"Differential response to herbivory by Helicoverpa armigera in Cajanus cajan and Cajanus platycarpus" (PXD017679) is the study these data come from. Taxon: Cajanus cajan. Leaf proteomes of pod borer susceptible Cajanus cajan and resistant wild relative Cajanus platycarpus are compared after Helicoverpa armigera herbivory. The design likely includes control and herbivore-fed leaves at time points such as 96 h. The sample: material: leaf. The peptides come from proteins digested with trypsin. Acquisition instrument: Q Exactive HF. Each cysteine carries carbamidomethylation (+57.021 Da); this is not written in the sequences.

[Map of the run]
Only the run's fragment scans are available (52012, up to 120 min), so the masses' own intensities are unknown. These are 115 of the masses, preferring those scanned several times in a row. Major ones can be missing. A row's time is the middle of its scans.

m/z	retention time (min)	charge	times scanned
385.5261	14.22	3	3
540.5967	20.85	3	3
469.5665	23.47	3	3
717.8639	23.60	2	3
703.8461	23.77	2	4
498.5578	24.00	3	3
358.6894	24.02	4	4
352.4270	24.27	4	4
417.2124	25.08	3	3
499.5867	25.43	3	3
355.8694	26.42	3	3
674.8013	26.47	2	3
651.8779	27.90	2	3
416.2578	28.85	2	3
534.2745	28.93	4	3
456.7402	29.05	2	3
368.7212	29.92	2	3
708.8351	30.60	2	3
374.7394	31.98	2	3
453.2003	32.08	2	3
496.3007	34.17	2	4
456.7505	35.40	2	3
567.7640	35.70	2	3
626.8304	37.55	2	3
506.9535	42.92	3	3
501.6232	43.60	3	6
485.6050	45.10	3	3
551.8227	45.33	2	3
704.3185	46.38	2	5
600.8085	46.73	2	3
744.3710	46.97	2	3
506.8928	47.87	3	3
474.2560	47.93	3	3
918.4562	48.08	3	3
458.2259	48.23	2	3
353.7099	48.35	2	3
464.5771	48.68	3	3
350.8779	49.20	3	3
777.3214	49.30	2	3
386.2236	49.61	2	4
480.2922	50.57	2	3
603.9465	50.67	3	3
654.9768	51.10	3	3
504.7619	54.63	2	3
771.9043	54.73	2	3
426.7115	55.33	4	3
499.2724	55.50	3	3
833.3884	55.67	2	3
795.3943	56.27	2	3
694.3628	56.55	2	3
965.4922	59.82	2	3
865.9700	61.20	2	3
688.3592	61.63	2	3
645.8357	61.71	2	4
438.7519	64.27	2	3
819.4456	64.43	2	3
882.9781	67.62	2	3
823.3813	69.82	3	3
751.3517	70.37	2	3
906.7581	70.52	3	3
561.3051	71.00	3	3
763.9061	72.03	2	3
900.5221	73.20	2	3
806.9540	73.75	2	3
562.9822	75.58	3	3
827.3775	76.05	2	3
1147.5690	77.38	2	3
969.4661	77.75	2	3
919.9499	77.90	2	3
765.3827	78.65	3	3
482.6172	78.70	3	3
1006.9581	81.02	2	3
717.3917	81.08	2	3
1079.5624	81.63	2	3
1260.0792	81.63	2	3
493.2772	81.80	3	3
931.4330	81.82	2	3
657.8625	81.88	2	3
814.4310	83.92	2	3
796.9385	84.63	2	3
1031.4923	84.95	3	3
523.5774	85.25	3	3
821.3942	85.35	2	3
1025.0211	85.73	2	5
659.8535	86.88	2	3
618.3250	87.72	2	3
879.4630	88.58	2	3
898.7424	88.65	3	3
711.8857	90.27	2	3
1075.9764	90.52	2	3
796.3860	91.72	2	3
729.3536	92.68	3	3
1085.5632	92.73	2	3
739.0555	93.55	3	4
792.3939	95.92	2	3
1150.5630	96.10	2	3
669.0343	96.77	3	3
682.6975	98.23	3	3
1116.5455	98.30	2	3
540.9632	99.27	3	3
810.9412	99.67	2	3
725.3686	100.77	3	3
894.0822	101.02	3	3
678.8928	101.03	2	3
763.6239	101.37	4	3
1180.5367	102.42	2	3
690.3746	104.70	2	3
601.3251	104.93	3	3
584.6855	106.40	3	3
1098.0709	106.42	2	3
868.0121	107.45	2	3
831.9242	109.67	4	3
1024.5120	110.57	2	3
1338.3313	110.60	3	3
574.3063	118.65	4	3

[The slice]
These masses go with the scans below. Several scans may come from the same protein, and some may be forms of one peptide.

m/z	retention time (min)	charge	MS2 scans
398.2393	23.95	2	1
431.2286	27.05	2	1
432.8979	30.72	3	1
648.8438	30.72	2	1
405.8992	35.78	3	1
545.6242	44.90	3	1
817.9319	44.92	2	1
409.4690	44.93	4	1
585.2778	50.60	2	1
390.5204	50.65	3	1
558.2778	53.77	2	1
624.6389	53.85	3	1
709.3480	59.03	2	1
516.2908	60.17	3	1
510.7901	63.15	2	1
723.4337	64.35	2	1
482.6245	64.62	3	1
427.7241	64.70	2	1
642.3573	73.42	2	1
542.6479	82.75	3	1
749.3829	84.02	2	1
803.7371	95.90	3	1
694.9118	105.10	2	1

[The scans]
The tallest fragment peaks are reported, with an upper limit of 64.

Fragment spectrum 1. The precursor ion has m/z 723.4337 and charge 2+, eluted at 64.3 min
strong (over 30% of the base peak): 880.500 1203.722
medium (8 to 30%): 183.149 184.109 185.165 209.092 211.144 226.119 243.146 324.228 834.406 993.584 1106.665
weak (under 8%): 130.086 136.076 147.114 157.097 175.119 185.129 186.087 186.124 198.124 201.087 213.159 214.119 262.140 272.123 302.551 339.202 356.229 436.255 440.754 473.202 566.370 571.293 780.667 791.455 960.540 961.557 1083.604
Hits:
- NKPIIPVLNPQGR - 99%
Source protein: Protein SIEVE ELEMENT OCCLUSION B (KK1_032016, A0A151RV10)
Peak labels: 175.119 is y1, 183.149 is PI-CO internal, 185.165 is VL-CO internal, 186.087 is QG internal, 211.144 is PI internal, 213.159 is VL internal, 226.119 is b2-NH3, 243.146 is b2, 324.228 is PII internal, 436.255 is b4-NH3, 440.754 is y8++, 566.370 is b5, 571.293 is y5, 880.500 is y8, 993.584 is y9, 1106.665 is y10, 1203.722 is y11

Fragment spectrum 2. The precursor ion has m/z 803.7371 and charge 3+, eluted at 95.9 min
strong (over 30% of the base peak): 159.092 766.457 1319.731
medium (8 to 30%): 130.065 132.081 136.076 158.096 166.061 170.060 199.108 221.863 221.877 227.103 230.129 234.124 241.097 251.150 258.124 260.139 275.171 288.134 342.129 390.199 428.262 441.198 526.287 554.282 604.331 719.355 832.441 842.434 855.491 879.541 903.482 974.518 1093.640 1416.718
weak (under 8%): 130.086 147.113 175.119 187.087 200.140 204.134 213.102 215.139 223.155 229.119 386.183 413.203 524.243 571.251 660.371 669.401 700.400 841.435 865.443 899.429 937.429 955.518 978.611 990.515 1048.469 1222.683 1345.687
Hits:
- WAQLIDEHAEELAALDTIDAGK - 99%
Source protein: Aldehyde dehydrogenase 1 (KK1_016102, A0A151T3I7)
Peak labels: 130.086 is y1-NH3, 147.113 is y1, 159.092 is imm(W), 187.087 is y4-NH3++, 204.134 is y2, 230.129 is a2, 258.124 is b2, 275.171 is y3, 386.183 is b3, 390.199 is y4, 524.243 is b9-NH3++, 604.331 is y6, 719.355 is y7, 832.441 is y8, 899.429 is y17++, 903.482 is y9, 974.518 is y10, 1345.687 is y13, 1416.718 is y14
Probable co-eluting peptide: TWPEDVLPLQPVGR [z=2] - 175.119 is y1, 288.134 is b2, 428.262 is y4, 669.401 is y6, 766.457 is y7, 879.541 is y8, 978.611 is y9, 1093.640 is y10, 1222.683 is y11, 1319.731 is y12

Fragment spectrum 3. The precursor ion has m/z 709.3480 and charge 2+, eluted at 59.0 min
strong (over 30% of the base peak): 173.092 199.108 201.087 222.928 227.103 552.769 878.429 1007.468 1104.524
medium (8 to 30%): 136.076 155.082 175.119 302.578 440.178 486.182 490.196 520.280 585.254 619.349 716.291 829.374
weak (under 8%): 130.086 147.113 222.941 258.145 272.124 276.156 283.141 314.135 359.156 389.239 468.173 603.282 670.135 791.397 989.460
Hits:
- AEIPESGDVMIEK - 99%
Source protein: Protein SIEVE ELEMENT OCCLUSION B (KK1_032016, A0A151RV10)
Peak labels: 130.086 is y1-NH3, 147.113 is y1, 173.092 is a2, 199.108 is PE-CO internal, 201.087 is b2, 227.103 is PE internal, 258.145 is y2-H2O, 272.124 is GDV internal, 276.156 is y2, 314.135 is PES internal, 359.156 is SGDV internal, 389.239 is y3, 486.182 is PESGD internal, 520.280 is y4, 552.769 is y10++, 585.254 is PESGDV internal, 619.349 is y5, 791.397 is y7, 878.429 is y8, 989.460 is y9-H2O, 1007.468 is y9, 1104.524 is y10

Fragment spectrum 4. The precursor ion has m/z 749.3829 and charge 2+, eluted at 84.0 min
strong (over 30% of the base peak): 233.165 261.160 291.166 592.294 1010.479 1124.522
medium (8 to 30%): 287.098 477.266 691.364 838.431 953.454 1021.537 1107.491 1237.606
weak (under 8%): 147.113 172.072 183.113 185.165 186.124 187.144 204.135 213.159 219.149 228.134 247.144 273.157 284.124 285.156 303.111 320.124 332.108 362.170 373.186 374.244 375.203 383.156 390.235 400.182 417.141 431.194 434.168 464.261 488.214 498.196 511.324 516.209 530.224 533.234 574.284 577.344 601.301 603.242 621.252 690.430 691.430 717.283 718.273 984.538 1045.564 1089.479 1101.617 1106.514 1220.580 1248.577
Hits:
- LFINGDFVDSVSGK - 99%
Source protein: Aldehyde dehydrogenase 1 (KK1_016102, A0A151T3I7)
Peak labels: 147.113 is y1, 172.072 is NG internal, 186.124 is y2-H2O, 204.135 is y2, 219.149 is FV-CO internal, 228.134 is IN internal, 233.165 is a2, 247.144 is FV internal, 261.160 is b2, 273.157 is y3-H2O, 285.156 is ING internal, 287.098 is NGD internal, 291.166 is y3, 320.124 is GDF internal, 362.170 is DFV internal, 374.244 is b3, 375.203 is FIN internal, 390.235 is y4, 400.182 is INGD internal, 434.168 is NGDF internal, 477.266 is y5, 574.284 is y6-H2O, 592.294 is y6, 691.364 is y7, 838.431 is y8, 953.454 is y9, 1010.479 is y10, 1106.514 is y11-H2O, 1107.491 is y11-NH3, 1124.522 is y11, 1220.580 is y12-NH3, 1237.606 is y12

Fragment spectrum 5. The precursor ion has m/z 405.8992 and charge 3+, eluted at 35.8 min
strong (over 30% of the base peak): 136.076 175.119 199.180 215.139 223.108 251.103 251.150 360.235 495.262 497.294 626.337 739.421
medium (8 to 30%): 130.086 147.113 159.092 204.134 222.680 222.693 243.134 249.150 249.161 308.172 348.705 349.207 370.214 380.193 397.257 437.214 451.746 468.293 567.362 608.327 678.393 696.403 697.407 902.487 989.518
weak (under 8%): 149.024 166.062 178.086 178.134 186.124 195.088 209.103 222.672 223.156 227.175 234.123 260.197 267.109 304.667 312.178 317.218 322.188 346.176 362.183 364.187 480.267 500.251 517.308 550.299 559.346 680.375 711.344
Hits:
- ILSYIEHGKR - 99%
Source protein: a variant or close relative of Aldehyde dehydrogenase 1 (KK1_016102, A0A151T3I7)
Peak labels: 136.076 is imm(Y), 175.119 is y1, 186.124 is GK internal, 195.088 is HG internal, 199.180 is a2, 215.139 is IE-CO internal, 223.108 is SY-CO internal, 227.175 is b2, 243.134 is IE internal, 249.150 is y4++, 251.103 is SY internal, 267.109 is EH internal, 304.667 is y5-H2O++, 346.176 is LSY-H2O internal, 360.235 is y3, 362.183 is IEH-H2O internal, 364.187 is LSY internal, 370.214 is y6++, 380.193 is IEH internal, 437.214 is IEHG internal, 451.746 is y7++, 480.267 is y4-NH3, 495.262 is y8++, 497.294 is y4, 608.327 is y5-H2O, 626.337 is y5, 739.421 is y6, 902.487 is y7, 989.518 is y8

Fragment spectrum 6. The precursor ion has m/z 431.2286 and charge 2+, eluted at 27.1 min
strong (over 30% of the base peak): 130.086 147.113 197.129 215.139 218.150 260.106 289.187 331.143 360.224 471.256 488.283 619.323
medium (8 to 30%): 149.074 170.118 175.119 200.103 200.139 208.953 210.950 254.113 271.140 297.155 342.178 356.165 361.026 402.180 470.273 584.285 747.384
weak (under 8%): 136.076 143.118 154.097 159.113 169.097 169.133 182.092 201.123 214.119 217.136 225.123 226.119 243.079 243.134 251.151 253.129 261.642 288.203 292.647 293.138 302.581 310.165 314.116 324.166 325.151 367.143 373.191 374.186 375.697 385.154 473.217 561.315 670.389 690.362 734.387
Hits:
- EIMQAAAK - 99%
Source protein: Aldehyde dehydrogenase 1 (KK1_016102, A0A151T3I7)
Peak labels: 130.086 is y1-NH3, 147.113 is y1, 200.103 is QA internal, 200.139 is y2-H2O, 201.123 is y2-NH3, 214.119 is AAA internal, 215.139 is a2, 218.150 is y2, 225.123 is b2-H2O, 243.134 is b2, 260.106 is MQ internal, 271.140 is QAA internal, 289.187 is y3, 310.165 is y6++, 331.143 is MQA internal, 342.178 is QAAA internal, 356.165 is b3-H2O, 360.224 is y4, 373.191 is IMQ internal, 402.180 is MQAA internal, 471.256 is y5-NH3, 488.283 is y5, 619.323 is y6

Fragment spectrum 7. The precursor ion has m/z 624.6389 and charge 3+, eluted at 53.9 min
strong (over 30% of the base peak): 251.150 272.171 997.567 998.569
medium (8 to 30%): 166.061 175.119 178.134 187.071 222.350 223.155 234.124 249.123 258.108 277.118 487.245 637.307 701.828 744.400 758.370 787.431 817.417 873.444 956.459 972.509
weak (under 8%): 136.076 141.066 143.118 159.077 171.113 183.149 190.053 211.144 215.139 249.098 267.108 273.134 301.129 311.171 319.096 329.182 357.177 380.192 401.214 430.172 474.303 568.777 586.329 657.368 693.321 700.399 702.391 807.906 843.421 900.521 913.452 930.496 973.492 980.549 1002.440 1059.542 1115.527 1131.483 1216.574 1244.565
Hits:
- ADAVIEHYPFGRDEPR - 99%
Source protein: Protein SIEVE ELEMENT OCCLUSION B (KK1_032016, A0A151RV10)
Peak labels: 136.076 is imm(Y), 159.077 is a2, 175.119 is y1, 187.071 is b2, 258.108 is b3, 272.171 is y2, 329.182 is a4, 357.177 is b4, 380.192 is IEH internal, 401.214 is y3, 430.172 is EHY internal, 487.245 is y8++, 568.777 is y9++, 637.307 is y10++, 693.321 is y11-NH3++, 701.828 is y11++, 758.370 is y12++, 807.906 is y13++, 843.421 is y14++, 956.459 is y8-NH3, 973.492 is y8
Probable co-eluting peptide: LHPLSPEVISR [z=2] - 251.150 is b2, 474.303 is y4, 700.399 is y6, 787.431 is y7, 997.567 is y9

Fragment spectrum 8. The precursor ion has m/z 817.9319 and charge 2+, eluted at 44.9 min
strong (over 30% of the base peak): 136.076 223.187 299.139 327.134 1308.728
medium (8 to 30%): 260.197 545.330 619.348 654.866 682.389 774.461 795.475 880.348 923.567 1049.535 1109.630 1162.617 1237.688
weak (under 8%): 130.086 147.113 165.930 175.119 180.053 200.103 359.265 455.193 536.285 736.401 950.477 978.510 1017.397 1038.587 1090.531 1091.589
Hits:
- YYAGAADKIHGEVLK - 99%
Source protein: Aldehyde dehydrogenase 1 (KK1_016102, A0A151T3I7)
Peak labels: 130.086 is y1-NH3, 136.076 is imm(Y), 147.113 is y1, 200.103 is AGA internal, 260.197 is y2, 299.139 is a2, 327.134 is b2, 359.265 is y3, 455.193 is b4, 545.330 is y5, 619.348 is y12++, 654.866 is y13++, 682.389 is y6, 736.401 is y14++, 795.475 is y7, 923.567 is y8, 1038.587 is y9, 1090.531 is b10, 1109.630 is y10, 1237.688 is y12, 1308.728 is y13

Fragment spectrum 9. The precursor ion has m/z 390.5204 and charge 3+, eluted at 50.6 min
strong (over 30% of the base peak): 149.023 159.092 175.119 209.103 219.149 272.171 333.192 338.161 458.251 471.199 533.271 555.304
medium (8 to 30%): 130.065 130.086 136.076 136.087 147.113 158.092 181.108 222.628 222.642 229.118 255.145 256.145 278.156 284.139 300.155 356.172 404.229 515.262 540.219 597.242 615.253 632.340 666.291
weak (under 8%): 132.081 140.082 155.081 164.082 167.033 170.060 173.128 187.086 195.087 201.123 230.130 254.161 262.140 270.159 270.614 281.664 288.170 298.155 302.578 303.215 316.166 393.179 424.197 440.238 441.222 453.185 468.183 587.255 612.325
Hits:
- HAFDSGPWPR - 99%
Source protein: Aldehyde dehydrogenase 1 (KK1_016102, A0A151T3I7)
Peak labels: 155.081 is GP internal, 158.092 is y1-NH3, 159.092 is imm(W), 175.119 is y1, 181.108 is a2, 209.103 is b2, 254.161 is y2-H2O, 255.145 is y2-NH3, 256.145 is PW-CO internal, 270.614 is b5-H2O++, 272.171 is y2, 278.156 is y4++, 284.139 is PW internal, 298.155 is y5-NH3++, 338.161 is b3-H2O, 356.172 is b3, 440.238 is y3-H2O, 441.222 is y3-NH3, 453.185 is b4-H2O, 458.251 is y3, 471.199 is b4, 540.219 is b5-H2O, 555.304 is y4, 587.255 is a6, 597.242 is b6-H2O, 612.325 is y5, 615.253 is b6

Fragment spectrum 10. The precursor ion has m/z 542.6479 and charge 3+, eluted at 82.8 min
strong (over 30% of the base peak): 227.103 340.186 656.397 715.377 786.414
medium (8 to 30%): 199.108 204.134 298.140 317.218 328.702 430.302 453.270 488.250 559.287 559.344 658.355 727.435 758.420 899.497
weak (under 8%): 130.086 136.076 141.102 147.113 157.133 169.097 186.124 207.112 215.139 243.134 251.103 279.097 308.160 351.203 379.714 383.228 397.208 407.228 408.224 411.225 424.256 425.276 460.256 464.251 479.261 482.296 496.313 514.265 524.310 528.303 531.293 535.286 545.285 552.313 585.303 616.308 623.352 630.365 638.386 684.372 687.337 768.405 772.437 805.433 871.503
Hits: no reliable match

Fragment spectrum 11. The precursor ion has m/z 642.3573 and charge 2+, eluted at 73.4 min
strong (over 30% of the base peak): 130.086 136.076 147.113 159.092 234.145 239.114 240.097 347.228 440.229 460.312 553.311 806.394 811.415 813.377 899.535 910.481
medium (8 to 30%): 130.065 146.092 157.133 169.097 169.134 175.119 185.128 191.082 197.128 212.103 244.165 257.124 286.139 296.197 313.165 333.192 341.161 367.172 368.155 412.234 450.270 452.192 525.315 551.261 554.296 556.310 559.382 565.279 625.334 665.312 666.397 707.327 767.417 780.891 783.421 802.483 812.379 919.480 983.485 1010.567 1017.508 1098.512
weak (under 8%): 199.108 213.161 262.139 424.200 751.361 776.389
Hits:
- QQQPGWVLLSK - 99%
Source protein: Protein SIEVE ELEMENT OCCLUSION B (KK1_032016, A0A151RV10)
Peak labels: 130.086 is y1-NH3, 147.113 is y1, 159.092 is imm(W), 213.161 is VL internal, 234.145 is y2, 239.114 is b2-H2O, 240.097 is b2-NH3, 257.124 is b2, 341.161 is PGW internal, 347.228 is y3, 367.172 is b3-H2O, 368.155 is b3-NH3, 440.229 is PGWV internal, 450.270 is y8++, 460.312 is y4, 553.311 is PGWVL internal, 559.382 is y5, 666.397 is PGWVLL internal, 707.327 is b6-H2O, 802.483 is y7, 806.394 is b7-H2O, 899.535 is y8, 919.480 is b8-H2O, 1010.567 is y9-NH3

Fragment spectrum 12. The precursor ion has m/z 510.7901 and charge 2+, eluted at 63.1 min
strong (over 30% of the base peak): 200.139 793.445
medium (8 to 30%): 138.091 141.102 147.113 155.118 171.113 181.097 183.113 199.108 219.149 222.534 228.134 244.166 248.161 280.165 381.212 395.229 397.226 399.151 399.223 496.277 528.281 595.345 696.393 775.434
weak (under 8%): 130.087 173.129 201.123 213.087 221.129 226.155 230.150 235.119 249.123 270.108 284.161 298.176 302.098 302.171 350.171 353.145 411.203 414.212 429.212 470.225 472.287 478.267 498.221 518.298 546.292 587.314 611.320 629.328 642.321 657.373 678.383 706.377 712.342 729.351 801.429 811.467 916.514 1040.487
Hits:
- NLPTVTFTK - 99%
Source protein: Aldehyde dehydrogenase 1 (KK1_016102, A0A151T3I7)
Peak labels: 130.087 is y1-NH3, 147.113 is y1, 171.113 is PT-CO internal, 173.129 is TV-CO internal, 181.097 is PT-H2O internal, 183.113 is TV-H2O internal, 199.108 is PT internal, 200.139 is a2, 201.123 is TV internal, 221.129 is TF-CO internal, 228.134 is b2, 230.150 is y2-H2O, 248.161 is y2, 249.123 is TF internal, 284.161 is TVT-H2O internal, 298.176 is y5++, 302.171 is TVT internal, 350.171 is TFT internal, 395.229 is y3, 397.226 is y7++, 399.223 is PTVT internal, 478.267 is y4-H2O, 496.277 is y4, 546.292 is PTVTF internal, 595.345 is y5, 678.383 is y6-H2O, 696.393 is y6, 775.434 is y7-H2O, 793.445 is y7

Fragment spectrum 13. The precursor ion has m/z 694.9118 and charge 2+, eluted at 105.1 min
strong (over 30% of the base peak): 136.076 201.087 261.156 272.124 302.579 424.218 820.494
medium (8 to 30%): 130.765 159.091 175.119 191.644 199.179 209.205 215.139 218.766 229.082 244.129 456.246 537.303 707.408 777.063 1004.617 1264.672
Hits:
- AAELALIGILYNK - 99%
Source protein: Aldehyde dehydrogenase 1 (KK1_016102, A0A151T3I7)
Peak labels: 136.076 is imm(Y), 201.087 is AE internal, 244.129 is a3, 261.156 is y2, 272.124 is b3, 424.218 is y3, 456.246 is b5, 537.303 is y4, 707.408 is y6, 820.494 is y7, 1004.617 is y9

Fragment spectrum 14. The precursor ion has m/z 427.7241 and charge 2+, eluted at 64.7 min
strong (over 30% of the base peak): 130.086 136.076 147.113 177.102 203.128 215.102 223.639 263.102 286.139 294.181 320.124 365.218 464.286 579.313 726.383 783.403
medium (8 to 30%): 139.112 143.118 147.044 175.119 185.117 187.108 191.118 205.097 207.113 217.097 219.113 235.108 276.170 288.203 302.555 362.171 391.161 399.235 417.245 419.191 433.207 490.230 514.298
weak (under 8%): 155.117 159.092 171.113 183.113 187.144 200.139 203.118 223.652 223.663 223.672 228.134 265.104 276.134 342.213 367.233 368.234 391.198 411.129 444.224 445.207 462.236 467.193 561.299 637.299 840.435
Hits:
- AGFDVAFK - 99%
Source protein: Protein SIEVE ELEMENT OCCLUSION B (KK1_032016, A0A151RV10)
Peak labels: 130.086 is y1-NH3, 143.118 is VA-CO internal, 147.113 is y1, 171.113 is VA internal, 177.102 is GF-CO internal, 187.108 is DV-CO internal, 191.118 is AF-CO internal, 205.097 is GF internal, 215.102 is DV internal, 219.113 is AF internal, 235.108 is FD-CO internal, 263.102 is FD internal, 276.134 is b3, 276.170 is y2-H2O, 286.139 is DVA internal, 294.181 is y2, 320.124 is GFD internal, 362.171 is FDV internal, 365.218 is y3, 391.161 is b4, 419.191 is GFDV internal, 433.207 is FDVA internal, 462.236 is a5, 464.286 is y4, 490.230 is b5, 561.299 is y5-H2O, 579.313 is y5, 726.383 is y6, 783.403 is y7

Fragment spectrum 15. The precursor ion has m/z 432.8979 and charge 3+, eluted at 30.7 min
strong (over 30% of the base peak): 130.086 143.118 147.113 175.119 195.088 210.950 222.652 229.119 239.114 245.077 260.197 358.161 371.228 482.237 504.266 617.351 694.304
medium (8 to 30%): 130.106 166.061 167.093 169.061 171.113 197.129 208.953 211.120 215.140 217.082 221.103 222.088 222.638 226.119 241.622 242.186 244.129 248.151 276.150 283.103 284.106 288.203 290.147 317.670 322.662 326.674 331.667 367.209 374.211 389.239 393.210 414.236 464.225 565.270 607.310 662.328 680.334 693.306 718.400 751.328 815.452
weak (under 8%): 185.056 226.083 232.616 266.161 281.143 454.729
Hits:
- THKDPTIDEIK - 99%
Source protein: Protein SIEVE ELEMENT OCCLUSION B (KK1_032016, A0A151RV10)
Peak labels: 130.086 is y1-NH3, 147.113 is y1, 197.129 is TI-H2O internal, 211.120 is a2, 215.140 is TI internal, 217.082 is DE-CO internal, 221.103 is b2-H2O, 229.119 is ID internal, 232.616 is b4-H2O++, 239.114 is b2, 241.622 is b4++, 242.186 is y2-H2O, 244.129 is KD internal, 245.077 is DE internal, 260.197 is y2, 266.161 is HK internal, 281.143 is b5-H2O++, 290.147 is b5++, 331.667 is b6-H2O++, 358.161 is IDE internal, 367.209 is b3, 371.228 is y3-H2O, 389.239 is y3, 454.729 is b8++, 464.225 is b4-H2O, 482.237 is b4, 504.266 is y4, 617.351 is y5, 662.328 is b6-H2O, 680.334 is b6, 718.400 is y6, 815.452 is y7

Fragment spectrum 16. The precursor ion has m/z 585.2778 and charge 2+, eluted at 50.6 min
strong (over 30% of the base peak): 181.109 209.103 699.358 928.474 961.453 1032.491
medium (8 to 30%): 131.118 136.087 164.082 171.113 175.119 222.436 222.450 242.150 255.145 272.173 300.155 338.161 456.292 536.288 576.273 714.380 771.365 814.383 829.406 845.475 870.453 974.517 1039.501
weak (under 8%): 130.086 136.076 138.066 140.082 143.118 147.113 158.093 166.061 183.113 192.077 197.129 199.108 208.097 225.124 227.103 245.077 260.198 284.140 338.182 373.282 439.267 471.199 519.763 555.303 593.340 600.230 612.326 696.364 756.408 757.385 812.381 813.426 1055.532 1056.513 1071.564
Same neutral mass as scan 9, in a different charge state and at about the same time. The peaks in common include that scan's b2, b4, y1, y2, y4 and y5.
Hits:
- HAFDSGPWPR - 99%
Source protein: Aldehyde dehydrogenase 1 (KK1_016102, A0A151T3I7)
Peak labels: 158.093 is y1-NH3, 175.119 is y1, 181.109 is a2, 209.103 is b2, 255.145 is y2-NH3, 272.173 is y2, 284.140 is PW internal, 338.161 is b3-H2O, 471.199 is b4, 555.303 is y4, 576.273 is precursor-H2O++, 612.326 is y5, 699.358 is y6, 814.383 is y7, 961.453 is y8, 1032.491 is y9

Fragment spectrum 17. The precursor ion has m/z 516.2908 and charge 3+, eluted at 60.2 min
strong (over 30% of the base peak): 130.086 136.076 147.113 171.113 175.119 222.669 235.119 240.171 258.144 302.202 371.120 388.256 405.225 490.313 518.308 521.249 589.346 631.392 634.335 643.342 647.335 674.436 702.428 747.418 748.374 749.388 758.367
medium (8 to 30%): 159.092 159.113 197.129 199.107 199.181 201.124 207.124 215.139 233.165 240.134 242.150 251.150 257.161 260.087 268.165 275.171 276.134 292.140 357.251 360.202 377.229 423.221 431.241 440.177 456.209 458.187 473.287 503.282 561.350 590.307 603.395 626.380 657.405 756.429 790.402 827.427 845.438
Hits:
- LGPHLLAPTGSDLQK - 99%
Source protein: Non-haem dioxygenase N-terminal domain-containing protein (KK1_046917, A0A151QQ86)
Peak labels: 130.086 is y1-NH3, 147.113 is y1, 171.113 is b2, 240.171 is a3, 257.161 is y2-H2O, 258.144 is y2-NH3, 260.087 is GSD internal, 268.165 is b3, 275.171 is y2, 292.140 is GPH internal, 377.229 is a4, 388.256 is y3, 405.225 is b4, 423.221 is y8++, 458.187 is PTGSD internal, 490.313 is a5, 503.282 is y4, 518.308 is b5, 603.395 is a6, 631.392 is b6, 647.335 is y6, 674.436 is a7, 702.428 is b7, 827.427 is y8-H2O, 845.438 is y8

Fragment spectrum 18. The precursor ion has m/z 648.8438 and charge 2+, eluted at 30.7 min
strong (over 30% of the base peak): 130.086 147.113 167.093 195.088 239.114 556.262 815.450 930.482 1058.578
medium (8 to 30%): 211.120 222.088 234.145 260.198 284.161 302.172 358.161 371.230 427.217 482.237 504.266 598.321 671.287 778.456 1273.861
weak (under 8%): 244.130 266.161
Same neutral mass as scan 15, in a different charge state and at about the same time. Shared peaks include that scan's b2, b4, y1, y2, y4 and y7.
Hits:
- THKDPTIDEIK - 99%
Source protein: Protein SIEVE ELEMENT OCCLUSION B (KK1_032016, A0A151RV10)
Peak labels: 130.086 is y1-NH3, 147.113 is y1, 211.120 is a2, 239.114 is b2, 244.130 is KD internal, 260.198 is y2, 266.161 is HK internal, 358.161 is IDE internal, 371.230 is y3-H2O, 427.217 is DPTI internal, 482.237 is b4, 504.266 is y4, 556.262 is PTIDE internal, 598.321 is y10++, 815.450 is y7, 930.482 is y8, 1058.578 is y9

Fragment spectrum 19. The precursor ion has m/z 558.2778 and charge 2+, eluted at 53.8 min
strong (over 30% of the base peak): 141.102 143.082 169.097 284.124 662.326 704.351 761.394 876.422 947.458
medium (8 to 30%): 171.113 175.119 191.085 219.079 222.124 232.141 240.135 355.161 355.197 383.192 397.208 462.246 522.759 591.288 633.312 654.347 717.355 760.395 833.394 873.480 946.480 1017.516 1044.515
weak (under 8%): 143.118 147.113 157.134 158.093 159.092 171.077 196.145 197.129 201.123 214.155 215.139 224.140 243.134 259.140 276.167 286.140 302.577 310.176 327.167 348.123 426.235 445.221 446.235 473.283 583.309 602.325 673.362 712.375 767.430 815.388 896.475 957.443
Hits:
- SMEIASVSYK picked at isotope +1 - 90%
Source protein: Protein SIEVE ELEMENT OCCLUSION B (KK1_032016, A0A151RV10)
Peak labels: 147.113 is y1, 191.085 is a2, 219.079 is b2, 310.176 is y2, 348.123 is b3, 397.208 is y3, 583.309 is y5, 654.347 is y6, 767.430 is y7, 896.475 is y8

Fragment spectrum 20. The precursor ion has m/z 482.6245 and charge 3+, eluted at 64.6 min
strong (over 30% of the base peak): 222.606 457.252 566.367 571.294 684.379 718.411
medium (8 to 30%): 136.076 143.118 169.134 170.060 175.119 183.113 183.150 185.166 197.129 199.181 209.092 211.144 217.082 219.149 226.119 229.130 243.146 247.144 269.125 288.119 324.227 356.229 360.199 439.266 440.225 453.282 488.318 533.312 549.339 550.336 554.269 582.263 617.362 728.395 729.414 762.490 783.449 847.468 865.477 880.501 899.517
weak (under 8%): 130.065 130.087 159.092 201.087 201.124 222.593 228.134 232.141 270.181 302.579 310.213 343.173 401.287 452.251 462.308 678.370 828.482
The same neutral mass as scan 1, at another charge and at about the same time. The peaks in common include scan 1's b2, b5, y1, y5 and y8.
Hits:
- NKPIIPVLNPQGR - 99%
Source protein: Protein SIEVE ELEMENT OCCLUSION B (KK1_032016, A0A151RV10)
Peak labels: 169.134 is PV-CO internal, 175.119 is y1, 183.150 is PI-CO internal, 197.129 is PV internal, 211.144 is PI internal, 226.119 is b2-NH3, 228.134 is LN internal, 229.130 is y4++, 232.141 is y2, 243.146 is b2, 310.213 is IPV internal, 324.227 is PII internal, 343.173 is y3-NH3, 360.199 is y3, 440.225 is y4-NH3, 453.282 is b4, 457.252 is y4, 549.339 is b5-NH3, 554.269 is y5-NH3, 566.367 is b5, 571.294 is y5, 684.379 is y6, 762.490 is b7, 783.449 is y7, 880.501 is y8

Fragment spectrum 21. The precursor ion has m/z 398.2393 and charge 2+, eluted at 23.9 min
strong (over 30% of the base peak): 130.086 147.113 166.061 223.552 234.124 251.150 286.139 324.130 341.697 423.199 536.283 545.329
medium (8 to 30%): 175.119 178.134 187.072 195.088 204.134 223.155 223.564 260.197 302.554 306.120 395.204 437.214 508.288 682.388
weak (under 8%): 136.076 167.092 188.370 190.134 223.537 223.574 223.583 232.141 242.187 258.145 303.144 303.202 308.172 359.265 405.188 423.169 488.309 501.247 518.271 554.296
Compared with scan 8, the neutral mass is about 839.39 Da lighter. Shared peaks include that scan's y1, y2, y3, y5 and y6. Moved by the same mass: scan 8's b10 to 251.150 (b2 here).
Hits:
- IHGEVLK - 99%
Source protein: Aldehyde dehydrogenase 1 (KK1_016102, A0A151T3I7)
Peak labels: 130.086 is y1-NH3, 147.113 is y1, 167.092 is HG-CO internal, 187.072 is GE internal, 195.088 is HG internal, 223.155 is a2, 242.187 is y2-H2O, 251.150 is b2, 260.197 is y2, 286.139 is GEV internal, 306.120 is HGE-H2O internal, 308.172 is b3, 324.130 is HGE internal, 341.697 is y6++, 359.265 is y3, 423.199 is HGEV internal, 437.214 is b4, 488.309 is y4, 508.288 is a5, 518.271 is b5-H2O, 536.283 is b5, 545.329 is y5, 682.388 is y6

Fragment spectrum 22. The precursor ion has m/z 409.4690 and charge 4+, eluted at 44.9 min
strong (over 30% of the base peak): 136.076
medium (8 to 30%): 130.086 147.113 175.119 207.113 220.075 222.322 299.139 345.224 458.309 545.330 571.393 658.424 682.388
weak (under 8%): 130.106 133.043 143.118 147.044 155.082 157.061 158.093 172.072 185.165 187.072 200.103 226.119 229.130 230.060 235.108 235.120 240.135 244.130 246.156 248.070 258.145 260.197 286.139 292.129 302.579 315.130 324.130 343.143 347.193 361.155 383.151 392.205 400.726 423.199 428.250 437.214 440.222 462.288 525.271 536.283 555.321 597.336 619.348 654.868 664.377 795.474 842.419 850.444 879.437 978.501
Same neutral mass as scan 8, in a different charge state and at about the same time. Shared peaks include scan 8's y1, y2, y5, y6, y7, y12++ and y13++.
Hits:
- YYAGAADKIHGEVLK - 99%
Source protein: Aldehyde dehydrogenase 1 (KK1_016102, A0A151T3I7)
Peak labels: 130.086 is y1-NH3, 136.076 is imm(Y), 147.113 is y1, 187.072 is AD internal, 200.103 is AGA internal, 207.113 is YA-CO internal, 235.108 is YA internal, 244.130 is DK internal, 260.197 is y2, 286.139 is GEV internal, 292.129 is YAG internal, 299.139 is a2, 315.130 is GAAD internal, 324.130 is HGE internal, 423.199 is HGEV internal, 428.250 is ADKI internal, 437.214 is IHGE internal, 462.288 is y8++, 545.330 is y5, 555.321 is y10++, 619.348 is y12++, 654.868 is y13++, 664.377 is y6-H2O, 682.388 is y6, 795.474 is y7

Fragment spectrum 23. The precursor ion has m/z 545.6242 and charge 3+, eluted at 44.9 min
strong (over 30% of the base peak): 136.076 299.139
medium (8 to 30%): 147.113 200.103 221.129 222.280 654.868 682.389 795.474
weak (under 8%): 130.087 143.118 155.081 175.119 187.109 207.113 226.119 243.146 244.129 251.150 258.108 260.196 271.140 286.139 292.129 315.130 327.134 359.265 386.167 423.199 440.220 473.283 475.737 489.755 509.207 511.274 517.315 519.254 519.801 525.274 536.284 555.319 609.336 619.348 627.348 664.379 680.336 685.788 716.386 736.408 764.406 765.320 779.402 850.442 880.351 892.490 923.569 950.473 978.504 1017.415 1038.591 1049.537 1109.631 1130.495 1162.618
The same neutral mass as scan 8, at another charge and at about the same time. Recurring here: scan 8's y3, y6, y7, y8, y9, y10, y12++ and y13++.
Hits:
- YYAGAADKIHGEVLK - 99%
Source protein: Aldehyde dehydrogenase 1 (KK1_016102, A0A151T3I7)
Peak labels: 130.087 is y1-NH3, 136.076 is imm(Y), 147.113 is y1, 200.103 is AGA internal, 244.129 is DK internal, 251.150 is IH internal, 258.108 is AAD internal, 260.196 is y2, 271.140 is AGAA internal, 286.139 is GEV internal, 292.129 is YAG internal, 299.139 is a2, 315.130 is GAAD internal, 327.134 is b2, 359.265 is y3, 423.199 is HGEV internal, 519.801 is y9++, 555.319 is y10++, 619.348 is y12++, 654.868 is y13++, 664.379 is y6-H2O, 682.389 is y6, 795.474 is y7, 923.569 is y8, 1038.591 is y9, 1109.631 is y10

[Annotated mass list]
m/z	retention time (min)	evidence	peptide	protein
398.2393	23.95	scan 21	IHGEVLK	Aldehyde dehydrogenase 1 (A0A151T3I7)
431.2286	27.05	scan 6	EIMQAAAK	Aldehyde dehydrogenase 1 (A0A151T3I7)
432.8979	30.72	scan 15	THKDPTIDEIK	Protein SIEVE ELEMENT OCCLUSION B (A0A151RV10)
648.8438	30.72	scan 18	THKDPTIDEIK	Protein SIEVE ELEMENT OCCLUSION B (A0A151RV10)
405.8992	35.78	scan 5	ILSYIEHGKR	a variant or close relative of Aldehyde dehydrogenase 1 (A0A151T3I7)
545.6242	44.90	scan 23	YYAGAADKIHGEVLK	Aldehyde dehydrogenase 1 (A0A151T3I7)
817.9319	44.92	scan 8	YYAGAADKIHGEVLK	Aldehyde dehydrogenase 1 (A0A151T3I7)
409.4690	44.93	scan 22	YYAGAADKIHGEVLK	Aldehyde dehydrogenase 1 (A0A151T3I7)
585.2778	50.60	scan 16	HAFDSGPWPR	Aldehyde dehydrogenase 1 (A0A151T3I7)
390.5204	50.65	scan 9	HAFDSGPWPR	Aldehyde dehydrogenase 1 (A0A151T3I7)
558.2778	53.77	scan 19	SMEIASVSYK picked at isotope +1	Protein SIEVE ELEMENT OCCLUSION B (A0A151RV10)
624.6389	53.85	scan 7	ADAVIEHYPFGRDEPR	Protein SIEVE ELEMENT OCCLUSION B (A0A151RV10)
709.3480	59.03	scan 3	AEIPESGDVMIEK	Protein SIEVE ELEMENT OCCLUSION B (A0A151RV10)
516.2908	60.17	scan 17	LGPHLLAPTGSDLQK	Non-haem dioxygenase N-terminal domain-containing protein (A0A151QQ86)
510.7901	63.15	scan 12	NLPTVTFTK	Aldehyde dehydrogenase 1 (A0A151T3I7)
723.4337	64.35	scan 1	NKPIIPVLNPQGR	Protein SIEVE ELEMENT OCCLUSION B (A0A151RV10)
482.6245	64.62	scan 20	NKPIIPVLNPQGR	Protein SIEVE ELEMENT OCCLUSION B (A0A151RV10)
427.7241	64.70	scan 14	AGFDVAFK	Protein SIEVE ELEMENT OCCLUSION B (A0A151RV10)
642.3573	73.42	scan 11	QQQPGWVLLSK	Protein SIEVE ELEMENT OCCLUSION B (A0A151RV10)
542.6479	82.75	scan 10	unassigned	-
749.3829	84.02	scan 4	LFINGDFVDSVSGK	Aldehyde dehydrogenase 1 (A0A151T3I7)
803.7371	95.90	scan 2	WAQLIDEHAEELAALDTIDAGK	Aldehyde dehydrogenase 1 (A0A151T3I7)
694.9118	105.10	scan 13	AAELALIGILYNK	Aldehyde dehydrogenase 1 (A0A151T3I7)

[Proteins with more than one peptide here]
- Scans 1, 3, 7, 11, 14, 15, 18, 19 and 20: 7 peptides of Protein SIEVE ELEMENT OCCLUSION B (KK1_032016, A0A151RV10). These scans cover residues 421-433, 519-534, 554-564, 571-581, 612-619, 659-668 and 678-690 of its 695 residues.
- Scans 2, 4, 5, 6, 8, 9, 12, 13, 16, 21, 22 and 23: 9 peptides of Aldehyde dehydrogenase 1 (KK1_016102, A0A151T3I7) or of its close relatives.